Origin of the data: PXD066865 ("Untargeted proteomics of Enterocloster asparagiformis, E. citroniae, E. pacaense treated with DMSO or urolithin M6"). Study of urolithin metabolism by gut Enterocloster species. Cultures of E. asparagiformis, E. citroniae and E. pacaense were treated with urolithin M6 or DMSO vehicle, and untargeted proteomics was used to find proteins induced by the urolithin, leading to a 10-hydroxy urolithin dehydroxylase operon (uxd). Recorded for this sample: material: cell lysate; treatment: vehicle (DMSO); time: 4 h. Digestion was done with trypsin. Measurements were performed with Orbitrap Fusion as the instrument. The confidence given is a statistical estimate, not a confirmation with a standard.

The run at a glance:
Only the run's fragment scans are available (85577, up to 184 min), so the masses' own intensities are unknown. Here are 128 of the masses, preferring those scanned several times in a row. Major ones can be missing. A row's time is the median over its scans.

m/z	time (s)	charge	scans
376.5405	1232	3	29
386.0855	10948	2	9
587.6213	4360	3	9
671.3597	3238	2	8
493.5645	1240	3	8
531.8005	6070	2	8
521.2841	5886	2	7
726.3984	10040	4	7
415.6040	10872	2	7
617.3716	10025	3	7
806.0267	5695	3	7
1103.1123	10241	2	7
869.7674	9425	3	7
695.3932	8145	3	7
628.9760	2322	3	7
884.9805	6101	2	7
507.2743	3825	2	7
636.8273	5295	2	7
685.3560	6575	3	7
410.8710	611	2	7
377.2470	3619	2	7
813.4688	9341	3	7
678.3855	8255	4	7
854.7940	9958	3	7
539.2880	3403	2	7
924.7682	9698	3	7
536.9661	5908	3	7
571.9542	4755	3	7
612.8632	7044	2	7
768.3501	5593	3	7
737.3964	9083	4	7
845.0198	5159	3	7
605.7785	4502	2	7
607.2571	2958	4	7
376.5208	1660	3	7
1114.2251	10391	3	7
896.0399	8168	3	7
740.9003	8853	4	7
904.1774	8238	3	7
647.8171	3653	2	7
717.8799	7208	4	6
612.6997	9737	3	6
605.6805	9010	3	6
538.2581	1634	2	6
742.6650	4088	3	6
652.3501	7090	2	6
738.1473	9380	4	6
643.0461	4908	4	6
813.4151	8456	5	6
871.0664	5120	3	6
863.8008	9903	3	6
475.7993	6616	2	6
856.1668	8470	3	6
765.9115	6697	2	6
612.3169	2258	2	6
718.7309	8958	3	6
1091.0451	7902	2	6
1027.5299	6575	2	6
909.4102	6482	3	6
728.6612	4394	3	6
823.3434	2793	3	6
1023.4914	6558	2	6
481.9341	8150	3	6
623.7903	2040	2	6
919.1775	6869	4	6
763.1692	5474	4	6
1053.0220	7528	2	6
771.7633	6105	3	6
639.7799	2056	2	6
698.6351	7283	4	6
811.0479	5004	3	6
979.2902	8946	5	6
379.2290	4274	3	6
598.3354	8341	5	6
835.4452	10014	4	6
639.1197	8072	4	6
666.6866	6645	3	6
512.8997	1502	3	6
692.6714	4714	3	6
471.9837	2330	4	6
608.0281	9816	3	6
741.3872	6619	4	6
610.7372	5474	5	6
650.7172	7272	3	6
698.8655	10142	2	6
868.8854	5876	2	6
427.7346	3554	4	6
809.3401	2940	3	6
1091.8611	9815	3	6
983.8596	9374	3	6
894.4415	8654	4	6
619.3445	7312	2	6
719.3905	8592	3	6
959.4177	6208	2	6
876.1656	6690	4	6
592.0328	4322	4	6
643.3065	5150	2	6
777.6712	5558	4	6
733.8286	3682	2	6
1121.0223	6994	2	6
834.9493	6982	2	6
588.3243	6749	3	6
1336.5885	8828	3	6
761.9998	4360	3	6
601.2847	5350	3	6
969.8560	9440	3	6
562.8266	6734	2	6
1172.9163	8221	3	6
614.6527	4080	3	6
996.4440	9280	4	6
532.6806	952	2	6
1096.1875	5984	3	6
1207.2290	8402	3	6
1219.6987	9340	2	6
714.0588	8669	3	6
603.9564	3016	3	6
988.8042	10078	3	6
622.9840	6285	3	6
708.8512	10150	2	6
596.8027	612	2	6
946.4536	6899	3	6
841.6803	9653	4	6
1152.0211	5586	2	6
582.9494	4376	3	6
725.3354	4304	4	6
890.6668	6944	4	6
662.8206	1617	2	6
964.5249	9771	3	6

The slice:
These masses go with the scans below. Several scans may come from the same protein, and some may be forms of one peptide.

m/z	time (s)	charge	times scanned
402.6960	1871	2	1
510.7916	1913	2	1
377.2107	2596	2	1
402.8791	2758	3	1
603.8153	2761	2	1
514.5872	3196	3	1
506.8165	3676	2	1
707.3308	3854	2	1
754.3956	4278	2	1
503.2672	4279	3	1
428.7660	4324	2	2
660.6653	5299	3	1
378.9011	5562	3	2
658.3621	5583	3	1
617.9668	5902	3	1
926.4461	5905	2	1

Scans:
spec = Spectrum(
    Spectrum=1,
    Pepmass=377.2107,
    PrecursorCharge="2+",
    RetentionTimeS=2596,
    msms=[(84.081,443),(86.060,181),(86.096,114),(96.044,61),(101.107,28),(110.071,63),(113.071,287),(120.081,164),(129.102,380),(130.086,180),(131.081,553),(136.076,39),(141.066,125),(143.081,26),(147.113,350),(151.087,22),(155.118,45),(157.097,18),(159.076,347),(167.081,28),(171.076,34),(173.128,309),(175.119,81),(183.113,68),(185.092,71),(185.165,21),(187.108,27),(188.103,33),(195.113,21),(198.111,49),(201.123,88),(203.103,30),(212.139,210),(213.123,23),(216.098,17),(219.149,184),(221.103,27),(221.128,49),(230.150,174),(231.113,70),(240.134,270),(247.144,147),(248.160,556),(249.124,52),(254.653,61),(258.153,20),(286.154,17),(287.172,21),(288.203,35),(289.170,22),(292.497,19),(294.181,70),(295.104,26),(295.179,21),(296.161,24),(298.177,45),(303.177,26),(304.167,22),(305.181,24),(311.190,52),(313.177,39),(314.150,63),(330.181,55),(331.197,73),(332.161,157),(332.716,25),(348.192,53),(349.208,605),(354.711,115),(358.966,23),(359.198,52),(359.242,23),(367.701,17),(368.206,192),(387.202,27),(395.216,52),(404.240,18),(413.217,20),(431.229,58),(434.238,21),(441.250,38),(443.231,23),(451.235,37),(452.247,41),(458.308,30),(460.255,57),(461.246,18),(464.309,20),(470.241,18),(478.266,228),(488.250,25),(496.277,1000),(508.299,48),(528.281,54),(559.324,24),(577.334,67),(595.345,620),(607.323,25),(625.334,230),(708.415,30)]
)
Top hit: GTVFTTK
Assignment confidence: 99%
Source protein: Lysine--tRNA ligase (lysS, A0ABV1D6N3, Enterocloster hominis)
Peak assignments:
84.08	imm. K-NH3
101.11	imm. K
120.08	imm. F
129.10	y1-H2O
130.09	y1-NH3
131.08	a2
141.07	b2-H2O
147.11	y1
159.08	b2
173.13	internal TV-CO
183.11	internal TV-H2O
185.09	internal TT-H2O
201.12	internal TV
203.10	internal TT
219.15	internal VF-CO
221.13	internal FT-CO
230.15	a3
231.11	internal FT-H2O
240.13	b3-H2O
247.14	internal VF
248.16	y2
249.12	internal FT
289.17	y5-H2O++
298.18	y5++
330.18	internal TVF-H2O
331.20	y3-H2O
348.19	internal TVF
349.21	y3
368.21	precursor-H2O++
387.20	b4-H2O
478.27	y4-H2O
488.25	b5-H2O
496.28	y4
577.33	y5-H2O
595.35	y5

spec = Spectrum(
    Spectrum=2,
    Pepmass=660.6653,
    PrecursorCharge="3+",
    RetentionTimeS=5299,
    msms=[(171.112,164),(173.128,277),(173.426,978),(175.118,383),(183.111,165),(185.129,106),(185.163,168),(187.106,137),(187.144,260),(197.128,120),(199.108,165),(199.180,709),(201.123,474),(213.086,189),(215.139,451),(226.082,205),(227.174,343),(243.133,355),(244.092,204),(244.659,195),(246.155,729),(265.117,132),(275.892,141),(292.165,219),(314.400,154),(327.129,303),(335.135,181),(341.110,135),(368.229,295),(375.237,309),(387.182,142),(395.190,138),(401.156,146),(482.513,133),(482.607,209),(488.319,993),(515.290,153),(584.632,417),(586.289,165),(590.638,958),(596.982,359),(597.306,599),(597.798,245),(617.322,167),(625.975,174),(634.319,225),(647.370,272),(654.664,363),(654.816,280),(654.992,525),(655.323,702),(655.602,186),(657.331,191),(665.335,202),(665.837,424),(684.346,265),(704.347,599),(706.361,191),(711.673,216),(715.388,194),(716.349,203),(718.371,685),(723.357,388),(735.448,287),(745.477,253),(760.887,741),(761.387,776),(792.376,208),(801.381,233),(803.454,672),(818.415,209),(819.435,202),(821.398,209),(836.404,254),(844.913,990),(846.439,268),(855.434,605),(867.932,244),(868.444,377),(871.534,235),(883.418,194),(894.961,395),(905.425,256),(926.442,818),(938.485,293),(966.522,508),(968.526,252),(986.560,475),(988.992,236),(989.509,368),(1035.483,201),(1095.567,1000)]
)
Top hit: KYSGVDFSQIHTLEEAR
Assignment confidence: 99%
Source protein: Lysine--tRNA ligase (lysS, A0ABV1D6N3, Enterocloster hominis)
Peak assignments:
175.12	y1
246.16	y2
292.17	b2
617.32	y5
654.66	precursor-H2O+++
654.99	precursor-NH3+++
655.32	precursor-NH3+++ isotope
657.33	y11-NH3++
665.84	y11++
718.37	y6
723.36	y12++
836.40	y15-NH3++
844.91	y15++
855.43	y7
867.93	b15++
926.44	y16++
968.53	y8

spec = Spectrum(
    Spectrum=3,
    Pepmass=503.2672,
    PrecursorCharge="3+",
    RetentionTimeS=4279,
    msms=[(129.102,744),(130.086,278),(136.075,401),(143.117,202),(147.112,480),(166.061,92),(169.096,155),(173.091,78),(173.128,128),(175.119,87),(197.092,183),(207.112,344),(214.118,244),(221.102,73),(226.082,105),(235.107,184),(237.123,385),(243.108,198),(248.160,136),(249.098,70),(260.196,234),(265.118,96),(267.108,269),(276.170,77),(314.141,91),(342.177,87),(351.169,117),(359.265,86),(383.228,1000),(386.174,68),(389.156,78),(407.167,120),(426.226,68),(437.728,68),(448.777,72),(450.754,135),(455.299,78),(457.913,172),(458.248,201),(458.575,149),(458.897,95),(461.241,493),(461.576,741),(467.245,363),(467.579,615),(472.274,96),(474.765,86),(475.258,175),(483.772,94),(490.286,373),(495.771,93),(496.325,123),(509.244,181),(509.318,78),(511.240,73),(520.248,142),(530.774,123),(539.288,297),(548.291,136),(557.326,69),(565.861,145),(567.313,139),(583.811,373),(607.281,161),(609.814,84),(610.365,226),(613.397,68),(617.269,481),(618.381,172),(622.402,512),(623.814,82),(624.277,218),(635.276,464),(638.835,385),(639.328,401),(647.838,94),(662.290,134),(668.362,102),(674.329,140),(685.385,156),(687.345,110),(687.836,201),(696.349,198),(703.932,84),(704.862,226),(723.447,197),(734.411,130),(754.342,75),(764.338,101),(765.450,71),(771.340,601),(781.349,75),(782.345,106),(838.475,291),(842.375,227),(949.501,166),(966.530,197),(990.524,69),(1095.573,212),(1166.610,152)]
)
Top hit: VNQAEQDLNHVLK
Assignment confidence: 99%
Source protein: Lysine--tRNA ligase (lysS, A0ABV1D6N3, Enterocloster hominis)
Peak assignments:
129.10	y1-H2O
130.09	y1-NH3
147.11	y1
197.09	b2-NH3
214.12	b2
260.20	y2
342.18	b3
359.27	y3
474.77	y8-H2O++
475.26	y8-NH3++
483.77	y8++
496.33	y4
539.29	y9-H2O++
548.29	y9++
583.81	y10++
610.37	y5
638.84	y11-H2O++
639.33	y11-NH3++
647.84	y11++
696.35	y12-NH3++
704.86	y12++
723.45	y6
838.48	y7
949.50	y8-NH3
966.53	y8
1095.57	y9
1166.61	y10

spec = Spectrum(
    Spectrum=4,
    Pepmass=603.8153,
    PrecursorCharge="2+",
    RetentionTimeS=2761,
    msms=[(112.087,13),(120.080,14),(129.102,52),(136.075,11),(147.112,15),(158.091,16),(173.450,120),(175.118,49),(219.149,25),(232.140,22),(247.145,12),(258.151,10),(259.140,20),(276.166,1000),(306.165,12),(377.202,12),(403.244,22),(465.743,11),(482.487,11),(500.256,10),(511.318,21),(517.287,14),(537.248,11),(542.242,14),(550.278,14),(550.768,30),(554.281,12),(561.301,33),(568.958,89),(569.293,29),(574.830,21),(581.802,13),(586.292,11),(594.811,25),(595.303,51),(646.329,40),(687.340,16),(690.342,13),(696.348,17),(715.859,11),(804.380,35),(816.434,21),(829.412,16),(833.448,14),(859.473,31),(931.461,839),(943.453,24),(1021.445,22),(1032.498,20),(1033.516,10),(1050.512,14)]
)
Top hit: VFRNEGLDTR
Assignment confidence: 99%
Source protein: Lysine--tRNA ligase (lysS, A0ABV1D6N3, Enterocloster hominis)
Peak assignments:
112.09	imm. R-NH3
120.08	imm. F
158.09	y1-NH3
175.12	y1
219.15	a2
247.15	b2
259.14	y2-NH3
276.17	y2
403.24	b3
500.26	b4-NH3
517.29	b4
554.28	y9++
561.30	y5
594.81	precursor-H2O++
595.30	precursor-NH3++
646.33	b5
690.34	y6
804.38	y7
816.43	b7
931.46	b8
943.45	y8-NH3
1032.50	b9

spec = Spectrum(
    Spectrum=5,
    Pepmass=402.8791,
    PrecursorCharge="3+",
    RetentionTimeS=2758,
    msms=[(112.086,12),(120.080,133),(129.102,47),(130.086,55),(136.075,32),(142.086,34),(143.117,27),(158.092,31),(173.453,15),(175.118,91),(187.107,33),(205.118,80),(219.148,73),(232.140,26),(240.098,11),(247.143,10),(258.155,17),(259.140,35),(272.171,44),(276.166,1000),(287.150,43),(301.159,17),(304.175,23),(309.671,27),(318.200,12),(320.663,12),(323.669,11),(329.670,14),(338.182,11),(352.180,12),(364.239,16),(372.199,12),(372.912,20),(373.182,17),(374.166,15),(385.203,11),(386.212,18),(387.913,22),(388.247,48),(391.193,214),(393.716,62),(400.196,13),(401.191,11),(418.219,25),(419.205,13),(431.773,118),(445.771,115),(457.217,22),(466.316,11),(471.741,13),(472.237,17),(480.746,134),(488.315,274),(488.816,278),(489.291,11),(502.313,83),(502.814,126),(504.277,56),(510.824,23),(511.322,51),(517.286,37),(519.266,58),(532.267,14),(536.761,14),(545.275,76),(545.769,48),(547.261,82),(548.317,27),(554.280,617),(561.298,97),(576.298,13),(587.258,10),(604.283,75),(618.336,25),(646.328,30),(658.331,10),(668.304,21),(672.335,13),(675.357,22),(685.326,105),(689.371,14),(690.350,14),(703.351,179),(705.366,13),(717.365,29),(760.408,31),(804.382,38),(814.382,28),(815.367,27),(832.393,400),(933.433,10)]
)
The same neutral mass as scan 4, at another charge and at about the same time. Shared peaks include scan 4's b2, b4, b5, y1, y2, y5, y7 and y9++.
Top hit: VFRNEGLDTR
Assignment confidence: 99%
Source protein: Lysine--tRNA ligase (lysS, A0ABV1D6N3, Enterocloster hominis)
Peak assignments:
112.09	imm. R-NH3
120.08	imm. F
158.09	y1-NH3
175.12	y1
219.15	a2
247.14	b2
258.16	y2-H2O
259.14	y2-NH3
276.17	y2
304.18	internal FR
323.67	b5++
352.18	b6++
373.18	y3-H2O
374.17	y3-NH3
391.19	y3
400.20	internal RNE
418.22	internal FRN
457.22	internal RNEG
471.74	y8-H2O++
472.24	y8-NH3++
480.75	y8++
489.29	a4
504.28	y4
517.29	b4
545.28	y9-H2O++
545.77	y9-NH3++
547.26	internal FRNE
554.28	y9++
561.30	y5
618.34	a5
646.33	b5
672.34	y6-H2O
675.36	a6
703.35	b6
804.38	y7

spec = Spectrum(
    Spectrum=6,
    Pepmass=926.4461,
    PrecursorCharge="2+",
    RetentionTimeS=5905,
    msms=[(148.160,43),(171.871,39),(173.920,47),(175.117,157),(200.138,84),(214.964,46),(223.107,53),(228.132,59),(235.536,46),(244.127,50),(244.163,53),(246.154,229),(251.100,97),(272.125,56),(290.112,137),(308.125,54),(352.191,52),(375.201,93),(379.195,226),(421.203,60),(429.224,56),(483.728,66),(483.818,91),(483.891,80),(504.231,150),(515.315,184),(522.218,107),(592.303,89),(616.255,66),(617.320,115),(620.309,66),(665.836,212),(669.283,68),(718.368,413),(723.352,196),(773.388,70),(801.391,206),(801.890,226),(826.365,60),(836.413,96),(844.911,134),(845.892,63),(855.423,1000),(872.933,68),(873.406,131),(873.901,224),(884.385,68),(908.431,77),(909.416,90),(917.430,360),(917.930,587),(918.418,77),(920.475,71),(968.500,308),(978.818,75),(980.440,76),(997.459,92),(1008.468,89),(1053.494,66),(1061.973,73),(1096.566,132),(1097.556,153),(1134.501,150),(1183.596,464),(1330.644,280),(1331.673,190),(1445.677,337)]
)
Against scan 2, this peptide measures about 128.10 Da lighter. The peaks in common include scan 2's y1, y2, y5, y6, y7, y11++, y12++ and y15++.
Top hit: YSGVDFSQIHTLEEAR
Assignment confidence: 99%
Source protein: Lysine--tRNA ligase (lysS, A0ABV1D6N3, Enterocloster hominis)
Peak assignments:
175.12	y1
223.11	a2
244.13	internal SGV
246.15	y2
251.10	b2
272.13	internal GVD
290.11	b3-H2O
308.13	b3
375.20	y3
504.23	y4
522.22	b5
592.30	y10++
617.32	y5
665.84	y11++
669.28	b6
718.37	y6
723.35	y12++
801.39	y14++
801.89	y14++ isotope
844.91	y15++
855.42	y7
884.39	b8
917.43	precursor-H2O++
917.93	precursor-NH3++
968.50	y8
980.44	b9-NH3
997.46	b9
1096.57	y9
1134.50	b10
1183.60	y10
1330.64	b12-H2O
1445.68	y12

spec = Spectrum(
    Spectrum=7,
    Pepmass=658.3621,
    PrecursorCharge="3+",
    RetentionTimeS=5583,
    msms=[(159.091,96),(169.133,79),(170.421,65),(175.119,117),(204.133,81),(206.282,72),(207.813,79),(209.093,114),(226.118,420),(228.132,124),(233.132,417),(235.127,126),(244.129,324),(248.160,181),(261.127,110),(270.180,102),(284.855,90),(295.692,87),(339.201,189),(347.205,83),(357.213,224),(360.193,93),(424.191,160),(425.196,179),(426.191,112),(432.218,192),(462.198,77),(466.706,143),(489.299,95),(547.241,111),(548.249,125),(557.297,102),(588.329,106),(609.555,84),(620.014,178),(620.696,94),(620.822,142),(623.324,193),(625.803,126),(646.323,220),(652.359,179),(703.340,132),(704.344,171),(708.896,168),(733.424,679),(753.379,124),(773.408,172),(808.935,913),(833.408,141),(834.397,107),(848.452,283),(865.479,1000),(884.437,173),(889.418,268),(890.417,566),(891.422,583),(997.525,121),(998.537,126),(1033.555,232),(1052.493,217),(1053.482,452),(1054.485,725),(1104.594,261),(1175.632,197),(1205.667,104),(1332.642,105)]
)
Top hit: DKLAELQAAGKDPFQITK
Assignment confidence: 99%
Source protein: Lysine--tRNA ligase (lysS, A0ABV1D6N3, Enterocloster hominis)
Peak assignments:
226.12	b2-H2O
244.13	b2
248.16	y2
339.20	b3-H2O
357.21	b3
489.30	y4
557.30	b5
588.33	y11++
620.82	b12++
652.36	y12++
708.90	y13++
733.42	y6
773.41	y14++
808.94	y15++
848.45	y7
865.48	y16++
997.53	b10
998.54	b10 isotope
1033.56	y9
1104.59	y10
1175.63	y11

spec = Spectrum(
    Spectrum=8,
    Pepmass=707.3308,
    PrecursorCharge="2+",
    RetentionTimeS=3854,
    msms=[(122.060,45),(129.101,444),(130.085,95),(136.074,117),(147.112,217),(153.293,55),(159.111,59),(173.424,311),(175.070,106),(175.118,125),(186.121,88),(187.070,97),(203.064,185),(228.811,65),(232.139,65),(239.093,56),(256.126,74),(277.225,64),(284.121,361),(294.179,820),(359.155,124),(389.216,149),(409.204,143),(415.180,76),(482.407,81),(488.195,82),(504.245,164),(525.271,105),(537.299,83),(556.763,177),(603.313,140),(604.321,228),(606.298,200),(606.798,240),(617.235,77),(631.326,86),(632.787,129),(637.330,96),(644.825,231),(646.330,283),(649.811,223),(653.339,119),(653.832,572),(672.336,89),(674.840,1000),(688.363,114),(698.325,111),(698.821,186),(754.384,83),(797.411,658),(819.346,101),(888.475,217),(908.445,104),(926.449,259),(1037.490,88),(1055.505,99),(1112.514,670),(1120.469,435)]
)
Top hit: DSVGEEPYKDFK
Assignment confidence: 99%
Source protein: Lysine--tRNA ligase (lysS, A0ABV1D6N3, Enterocloster hominis)
Peak assignments:
129.10	y1-H2O
130.09	y1-NH3
136.07	imm. Y
147.11	y1
175.07	a2
187.07	internal GE
203.06	b2
284.12	b3-H2O
294.18	y2
359.16	b4
389.22	internal PYK
409.20	y3
415.18	internal VGEE
488.20	b5
537.30	y4
556.76	y9++
606.30	y10++
606.80	y10++ isotope
617.24	b6
649.81	y11++
698.33	precursor-H2O++
698.82	precursor-H2O++ isotope
797.41	y6
908.45	y7-H2O
926.45	y7
1037.49	y8-H2O
1055.51	y8
1112.51	y9
1120.47	b10

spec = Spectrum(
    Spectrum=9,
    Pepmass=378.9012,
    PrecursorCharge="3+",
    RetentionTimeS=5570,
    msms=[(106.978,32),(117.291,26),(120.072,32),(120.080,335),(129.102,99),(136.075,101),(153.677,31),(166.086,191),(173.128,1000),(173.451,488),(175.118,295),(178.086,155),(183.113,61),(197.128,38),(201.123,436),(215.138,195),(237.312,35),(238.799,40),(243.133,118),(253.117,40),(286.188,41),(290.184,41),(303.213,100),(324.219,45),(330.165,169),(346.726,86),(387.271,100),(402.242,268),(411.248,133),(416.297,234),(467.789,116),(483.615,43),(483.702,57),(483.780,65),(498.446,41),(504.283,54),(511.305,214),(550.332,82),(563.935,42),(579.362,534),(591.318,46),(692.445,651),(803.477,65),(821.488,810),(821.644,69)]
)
Top hit: ISLELYLKR
Assignment confidence: 99%
Source protein: Lysine--tRNA ligase (lysS, A0ABV1D6N3, Enterocloster hominis)
Peak assignments:
136.08	imm. Y
173.13	a2
175.12	y1
183.11	b2-H2O
201.12	b2
215.14	internal LE-CO
243.13	internal LE
286.19	y2-NH3
290.18	y4++
303.21	y2
330.17	internal SLE
346.73	y5++
402.24	y6-H2O++
411.25	y6++
416.30	y3
467.79	y7++
511.31	y8++
579.36	y4
692.45	y5
803.48	y6-H2O
821.49	y6

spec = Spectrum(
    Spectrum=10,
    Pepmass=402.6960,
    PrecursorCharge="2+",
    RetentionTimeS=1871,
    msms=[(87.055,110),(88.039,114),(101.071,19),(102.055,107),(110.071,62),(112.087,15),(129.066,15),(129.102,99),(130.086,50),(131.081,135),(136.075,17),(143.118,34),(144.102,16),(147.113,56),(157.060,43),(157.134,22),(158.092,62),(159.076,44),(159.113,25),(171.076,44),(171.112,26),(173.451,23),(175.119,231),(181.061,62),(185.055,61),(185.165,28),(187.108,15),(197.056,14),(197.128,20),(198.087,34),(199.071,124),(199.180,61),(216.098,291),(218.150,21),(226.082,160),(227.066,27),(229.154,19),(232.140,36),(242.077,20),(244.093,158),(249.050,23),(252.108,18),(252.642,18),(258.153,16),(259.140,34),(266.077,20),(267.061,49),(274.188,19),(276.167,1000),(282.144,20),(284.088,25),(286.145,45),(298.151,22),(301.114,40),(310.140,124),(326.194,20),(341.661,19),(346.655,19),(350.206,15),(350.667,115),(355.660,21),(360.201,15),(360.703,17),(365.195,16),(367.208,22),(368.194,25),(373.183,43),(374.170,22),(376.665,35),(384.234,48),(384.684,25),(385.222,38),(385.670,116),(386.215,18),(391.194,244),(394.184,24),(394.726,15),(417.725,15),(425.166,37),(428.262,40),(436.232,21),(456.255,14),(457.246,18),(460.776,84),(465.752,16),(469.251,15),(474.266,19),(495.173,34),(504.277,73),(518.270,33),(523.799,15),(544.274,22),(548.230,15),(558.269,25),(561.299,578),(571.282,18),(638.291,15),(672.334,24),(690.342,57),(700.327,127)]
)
Against scan 5, this peptide measures about 402.24 Da lighter. The peaks in common include that scan's y1, y2, y3, y4 and y5. Moved by the same mass: scan 5's b5 to 244.09 (b2 here), b6 to 301.11 (b3 here).
Top hit: NEGLDTR
Assignment confidence: 99%
Source protein: Lysine--tRNA ligase (lysS, A0ABV1D6N3, Enterocloster hominis)
Peak assignments:
87.06	a1
88.04	imm. D
102.06	imm. E
112.09	imm. R-NH3
143.12	internal GL-CO
158.09	y1-NH3
171.11	internal GL
175.12	y1
216.10	a2
226.08	b2-H2O
227.07	b2-NH3
244.09	b2
252.64	y4++
258.15	y2-H2O
259.14	y2-NH3
276.17	y2
284.09	b3-NH3
301.11	b3
373.18	y3-H2O
374.17	y3-NH3
391.19	y3
394.18	precursor-NH3++
504.28	y4
544.27	y5-NH3
561.30	y5
672.33	y6-H2O
690.34	y6

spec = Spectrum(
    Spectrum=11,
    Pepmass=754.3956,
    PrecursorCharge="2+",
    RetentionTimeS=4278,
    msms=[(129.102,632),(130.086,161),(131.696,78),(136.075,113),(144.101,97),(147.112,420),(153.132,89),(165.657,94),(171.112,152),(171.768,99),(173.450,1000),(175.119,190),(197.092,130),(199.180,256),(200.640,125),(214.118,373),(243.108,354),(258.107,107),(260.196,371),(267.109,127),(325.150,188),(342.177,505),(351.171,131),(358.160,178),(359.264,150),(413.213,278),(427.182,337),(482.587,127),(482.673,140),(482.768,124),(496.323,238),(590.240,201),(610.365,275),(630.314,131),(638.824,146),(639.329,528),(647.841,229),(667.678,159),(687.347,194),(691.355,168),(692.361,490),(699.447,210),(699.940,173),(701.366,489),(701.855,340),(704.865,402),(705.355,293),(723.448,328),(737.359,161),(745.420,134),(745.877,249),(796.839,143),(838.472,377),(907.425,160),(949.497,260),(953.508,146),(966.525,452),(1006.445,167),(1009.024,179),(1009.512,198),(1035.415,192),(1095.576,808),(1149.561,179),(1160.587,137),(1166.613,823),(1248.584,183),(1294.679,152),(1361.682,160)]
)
Same neutral mass as scan 3, at another charge and at about the same time. Shared peaks include that scan's y5, y6, y7, y8, y9, y10, y11++ and y12++.
Top hit: VNQAEQDLNHVLK
Assignment confidence: 99%
Source protein: Lysine--tRNA ligase (lysS, A0ABV1D6N3, Enterocloster hominis)
Peak assignments:
129.10	y1-H2O
130.09	y1-NH3
147.11	y1
197.09	b2-NH3
214.12	b2
243.11	internal NQ
258.11	internal EQ
260.20	y2
325.15	b3-NH3
342.18	b3
359.26	y3
413.21	b4
496.32	y4
610.37	y5
639.33	y11-NH3++
647.84	y11++
704.87	y12++
723.45	y6
745.88	precursor-NH3++
838.47	y7
949.50	y8-NH3
966.53	y8
1095.58	y9
1166.61	y10
1248.58	b11
1294.68	y11
1361.68	b12

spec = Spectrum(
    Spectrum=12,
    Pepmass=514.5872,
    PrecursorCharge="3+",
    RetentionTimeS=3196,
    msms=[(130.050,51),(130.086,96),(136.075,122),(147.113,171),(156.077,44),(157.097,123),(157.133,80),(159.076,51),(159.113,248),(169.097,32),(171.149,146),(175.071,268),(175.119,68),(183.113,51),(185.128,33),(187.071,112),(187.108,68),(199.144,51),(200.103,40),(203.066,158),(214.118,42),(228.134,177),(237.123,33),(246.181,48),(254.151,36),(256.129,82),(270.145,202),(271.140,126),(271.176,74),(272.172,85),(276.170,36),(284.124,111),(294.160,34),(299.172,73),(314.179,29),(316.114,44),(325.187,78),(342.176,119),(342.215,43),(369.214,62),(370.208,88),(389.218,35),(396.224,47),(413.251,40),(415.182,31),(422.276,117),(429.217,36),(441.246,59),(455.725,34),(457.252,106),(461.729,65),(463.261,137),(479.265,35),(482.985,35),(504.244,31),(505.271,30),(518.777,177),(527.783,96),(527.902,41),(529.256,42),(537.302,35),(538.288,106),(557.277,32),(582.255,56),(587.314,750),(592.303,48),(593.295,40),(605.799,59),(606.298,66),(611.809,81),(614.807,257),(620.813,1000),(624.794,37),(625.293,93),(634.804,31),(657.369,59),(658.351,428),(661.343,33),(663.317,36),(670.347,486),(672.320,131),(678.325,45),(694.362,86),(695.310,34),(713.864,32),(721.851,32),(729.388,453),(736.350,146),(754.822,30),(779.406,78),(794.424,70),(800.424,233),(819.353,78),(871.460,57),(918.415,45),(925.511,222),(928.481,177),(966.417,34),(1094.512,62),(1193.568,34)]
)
Relative to scan 8, this peptide measures about 128.09 Da heavier. Shared peaks include that scan's b2 and y1. Moved by the same mass, divided by the ion's charge: scan 8's y2 to 422.28 (y3 here), y3 to 537.30 (y4 here), y6 to 925.51 (y7 here), y9++ to 620.81 (y10++ here), y10++ to 670.35 (y11++ here).
Top hit: DSVGEEPYKDFKK
Assignment confidence: 99%
Source protein: Lysine--tRNA ligase (lysS, A0ABV1D6N3, Enterocloster hominis)
Peak assignments:
130.09	y1-NH3
136.08	imm. Y
147.11	y1
175.07	a2
203.07	b2
284.12	b3-H2O
316.11	internal GEE
389.22	internal PYK
415.18	internal VGEE
422.28	y3
463.26	y7++
504.24	internal PYKD
518.78	y8-H2O++
527.78	y8++
537.30	y4
592.30	y9++
611.81	y10-H2O++
620.81	y10++
661.34	y11-H2O++
670.35	y11++
713.86	y12++
779.41	internal PYKDFK
925.51	y7

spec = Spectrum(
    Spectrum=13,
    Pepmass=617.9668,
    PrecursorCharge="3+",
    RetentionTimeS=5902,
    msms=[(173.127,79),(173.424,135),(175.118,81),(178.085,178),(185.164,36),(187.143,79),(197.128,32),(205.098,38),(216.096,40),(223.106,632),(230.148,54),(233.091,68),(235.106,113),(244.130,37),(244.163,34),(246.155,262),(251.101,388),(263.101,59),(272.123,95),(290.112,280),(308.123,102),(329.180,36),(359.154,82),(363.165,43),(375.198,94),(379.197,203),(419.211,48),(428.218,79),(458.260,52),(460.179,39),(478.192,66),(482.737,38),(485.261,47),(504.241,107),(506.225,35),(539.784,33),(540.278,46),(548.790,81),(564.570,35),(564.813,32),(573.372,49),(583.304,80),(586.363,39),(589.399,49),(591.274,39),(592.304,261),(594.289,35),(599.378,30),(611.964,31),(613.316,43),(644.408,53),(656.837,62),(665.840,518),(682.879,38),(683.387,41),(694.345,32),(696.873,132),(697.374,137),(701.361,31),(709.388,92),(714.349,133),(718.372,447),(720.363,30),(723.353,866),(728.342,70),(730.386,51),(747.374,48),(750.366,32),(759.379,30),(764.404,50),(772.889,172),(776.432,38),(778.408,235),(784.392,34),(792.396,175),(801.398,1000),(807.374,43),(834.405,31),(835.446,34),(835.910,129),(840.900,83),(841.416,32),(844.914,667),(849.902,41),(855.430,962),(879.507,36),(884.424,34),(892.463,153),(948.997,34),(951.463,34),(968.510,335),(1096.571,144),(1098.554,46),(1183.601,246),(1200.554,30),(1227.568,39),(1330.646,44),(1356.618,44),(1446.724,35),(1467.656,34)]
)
The same neutral mass as scan 6, in a different charge state and at about the same time. Recurring here: that scan's y8, y9, y10, y10++, y11++, y12++, y14++ and y15++.
Top hit: YSGVDFSQIHTLEEAR
Assignment confidence: 99%
Source protein: Lysine--tRNA ligase (lysS, A0ABV1D6N3, Enterocloster hominis)
Peak assignments:
175.12	y1
216.10	internal SQ
223.11	a2
233.09	b2-H2O
235.11	internal FS
244.13	internal SGV
246.16	y2
251.10	b2
263.10	internal DF
272.12	internal GVD
290.11	b3-H2O
308.12	b3
329.18	internal SQI
359.15	internal SGVD
363.17	internal FSQ
375.20	y3
419.21	y7-H2O++
428.22	y7++
478.19	internal DFSQ
504.24	y4
539.78	y9-H2O++
540.28	y9-NH3++
548.79	y9++
583.30	y10-H2O++
592.30	y10++
611.96	precursor-H2O+++
656.84	y11-H2O++
665.84	y11++
714.35	y12-H2O++
718.37	y6
723.35	y12++
772.89	y13++
792.40	y14-H2O++
801.40	y14++
835.91	y15-H2O++
844.91	y15++
855.43	y7
968.51	y8
1096.57	y9
1183.60	y10
1330.65	b12-H2O

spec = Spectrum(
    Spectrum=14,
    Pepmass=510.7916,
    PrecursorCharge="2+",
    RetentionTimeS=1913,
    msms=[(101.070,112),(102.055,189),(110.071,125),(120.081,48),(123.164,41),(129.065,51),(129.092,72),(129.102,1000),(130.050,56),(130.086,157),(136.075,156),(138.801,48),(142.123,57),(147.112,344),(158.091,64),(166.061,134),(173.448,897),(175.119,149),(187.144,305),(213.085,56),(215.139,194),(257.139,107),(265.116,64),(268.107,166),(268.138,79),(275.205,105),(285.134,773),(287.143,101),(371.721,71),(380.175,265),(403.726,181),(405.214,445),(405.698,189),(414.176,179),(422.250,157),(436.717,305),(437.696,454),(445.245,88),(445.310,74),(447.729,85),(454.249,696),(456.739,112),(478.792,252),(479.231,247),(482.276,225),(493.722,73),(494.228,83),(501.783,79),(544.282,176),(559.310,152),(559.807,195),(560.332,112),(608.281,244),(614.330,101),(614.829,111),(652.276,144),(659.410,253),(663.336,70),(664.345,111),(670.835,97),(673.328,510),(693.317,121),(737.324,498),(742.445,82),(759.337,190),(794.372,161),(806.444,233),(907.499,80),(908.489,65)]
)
Top hit: ITM[Oxidation]VDAVKK
Assignment confidence: 99%
Source protein: Lysine--tRNA ligase (lysS, A0ABV1D6N3, Enterocloster hominis)
Peak assignments:
129.10	y1-H2O
130.09	y1-NH3
147.11	y1
187.14	a2
215.14	b2
275.21	y2
403.73	y7++
422.25	y8-CH4SO++
445.25	y8-H2O++
445.31	y4
454.25	y8++
478.79	precursor-CH4SO++
501.78	precursor-H2O++
560.33	y5
659.41	y6
742.45	y7-CH4SO
806.44	y7
907.50	y8

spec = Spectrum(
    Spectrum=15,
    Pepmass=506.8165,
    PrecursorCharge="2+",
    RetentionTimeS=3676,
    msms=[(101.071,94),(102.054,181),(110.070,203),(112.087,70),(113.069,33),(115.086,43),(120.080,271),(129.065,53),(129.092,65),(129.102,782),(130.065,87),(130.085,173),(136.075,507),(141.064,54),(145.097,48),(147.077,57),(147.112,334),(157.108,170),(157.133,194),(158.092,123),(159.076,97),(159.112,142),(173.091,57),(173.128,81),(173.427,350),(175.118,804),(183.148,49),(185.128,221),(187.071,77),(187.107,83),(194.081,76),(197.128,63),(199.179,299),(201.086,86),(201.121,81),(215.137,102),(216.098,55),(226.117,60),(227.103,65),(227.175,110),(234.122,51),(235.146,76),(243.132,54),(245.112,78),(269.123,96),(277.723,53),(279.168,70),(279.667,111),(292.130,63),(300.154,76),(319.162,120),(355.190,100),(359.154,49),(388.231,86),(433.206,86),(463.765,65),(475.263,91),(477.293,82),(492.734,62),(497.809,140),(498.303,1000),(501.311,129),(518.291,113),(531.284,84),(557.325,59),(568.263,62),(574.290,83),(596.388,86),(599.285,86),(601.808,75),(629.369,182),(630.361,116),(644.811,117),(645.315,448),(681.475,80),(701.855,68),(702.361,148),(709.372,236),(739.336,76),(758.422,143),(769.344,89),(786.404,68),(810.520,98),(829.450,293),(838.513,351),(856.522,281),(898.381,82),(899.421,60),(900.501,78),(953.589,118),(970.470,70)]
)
Top hit: RLIVGGLER
Assignment confidence: 75%
Source protein: Lysine--tRNA ligase (lysS, A0ABV1D6N3, Enterocloster hominis), if the peptide is right
Peak assignments:
102.05	imm. E
112.09	imm. R-NH3
157.11	y1-H2O
158.09	y1-NH3
175.12	y1
300.15	internal GLE
497.81	precursor-H2O++
498.30	precursor-NH3++
531.28	y5
596.39	b6
630.36	y6
810.52	a8
838.51	b8
856.52	y8
Probable second peptide in the scan: LAAEQLAAAR, charge 2, m/z 507.29; its peaks: b2 185.13, y4 388.23, y5 501.31, y6 629.37, y8 829.45

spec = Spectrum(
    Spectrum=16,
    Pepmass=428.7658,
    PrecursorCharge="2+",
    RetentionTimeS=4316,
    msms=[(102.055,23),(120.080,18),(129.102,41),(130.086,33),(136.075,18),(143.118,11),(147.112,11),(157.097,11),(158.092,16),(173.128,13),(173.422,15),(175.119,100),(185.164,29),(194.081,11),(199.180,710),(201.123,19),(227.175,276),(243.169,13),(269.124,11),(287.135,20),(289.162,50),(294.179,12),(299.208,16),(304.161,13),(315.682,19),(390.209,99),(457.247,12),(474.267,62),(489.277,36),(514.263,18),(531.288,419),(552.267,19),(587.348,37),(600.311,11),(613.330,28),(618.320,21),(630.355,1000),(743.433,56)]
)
Top hit: LIVGGLER
Assignment confidence: 99%
Source protein: Lysine--tRNA ligase (lysS, A0ABV1D6N3, Enterocloster hominis)
Peak assignments:
102.06	imm. E
129.10	internal VG-CO
157.10	internal VG
158.09	y1-NH3
175.12	y1
199.18	a2
227.18	b2
287.14	y2-NH3
304.16	y2
315.68	y6++
474.27	y4
514.26	y5-NH3
531.29	y5
613.33	y6-NH3
630.36	y6
743.43	y7

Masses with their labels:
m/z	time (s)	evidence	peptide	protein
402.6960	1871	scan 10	NEGLDTR	lysS
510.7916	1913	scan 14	ITM[Oxidation]VDAVKK	lysS
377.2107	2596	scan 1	GTVFTTK	lysS
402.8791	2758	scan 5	VFRNEGLDTR	lysS
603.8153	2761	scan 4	VFRNEGLDTR	lysS
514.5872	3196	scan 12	DSVGEEPYKDFKK	lysS
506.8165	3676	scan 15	RLIVGGLER (uncertain)	lysS, if the peptide is right
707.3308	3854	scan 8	DSVGEEPYKDFK	lysS
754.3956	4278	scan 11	VNQAEQDLNHVLK	lysS
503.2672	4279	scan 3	VNQAEQDLNHVLK	lysS
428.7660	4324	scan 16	LIVGGLER	lysS
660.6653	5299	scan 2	KYSGVDFSQIHTLEEAR	lysS
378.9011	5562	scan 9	ISLELYLKR	lysS
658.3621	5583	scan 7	DKLAELQAAGKDPFQITK	lysS
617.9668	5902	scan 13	YSGVDFSQIHTLEEAR	lysS
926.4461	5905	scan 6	YSGVDFSQIHTLEEAR	lysS

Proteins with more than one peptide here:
- Scans 1, 2, 3, 4, 5, 6, 7, 8, 9, 10, 11, 12, 13, 14 and 16: 12 peptides of Lysine--tRNA ligase (lysS, A0ABV1D6N3, Enterocloster hominis). These scans cover residues 7-19, 23-40, 96-108, 119-125, 231-247, 254-263 and 320-344 of its 647 residues. Scan 15 may belong here too.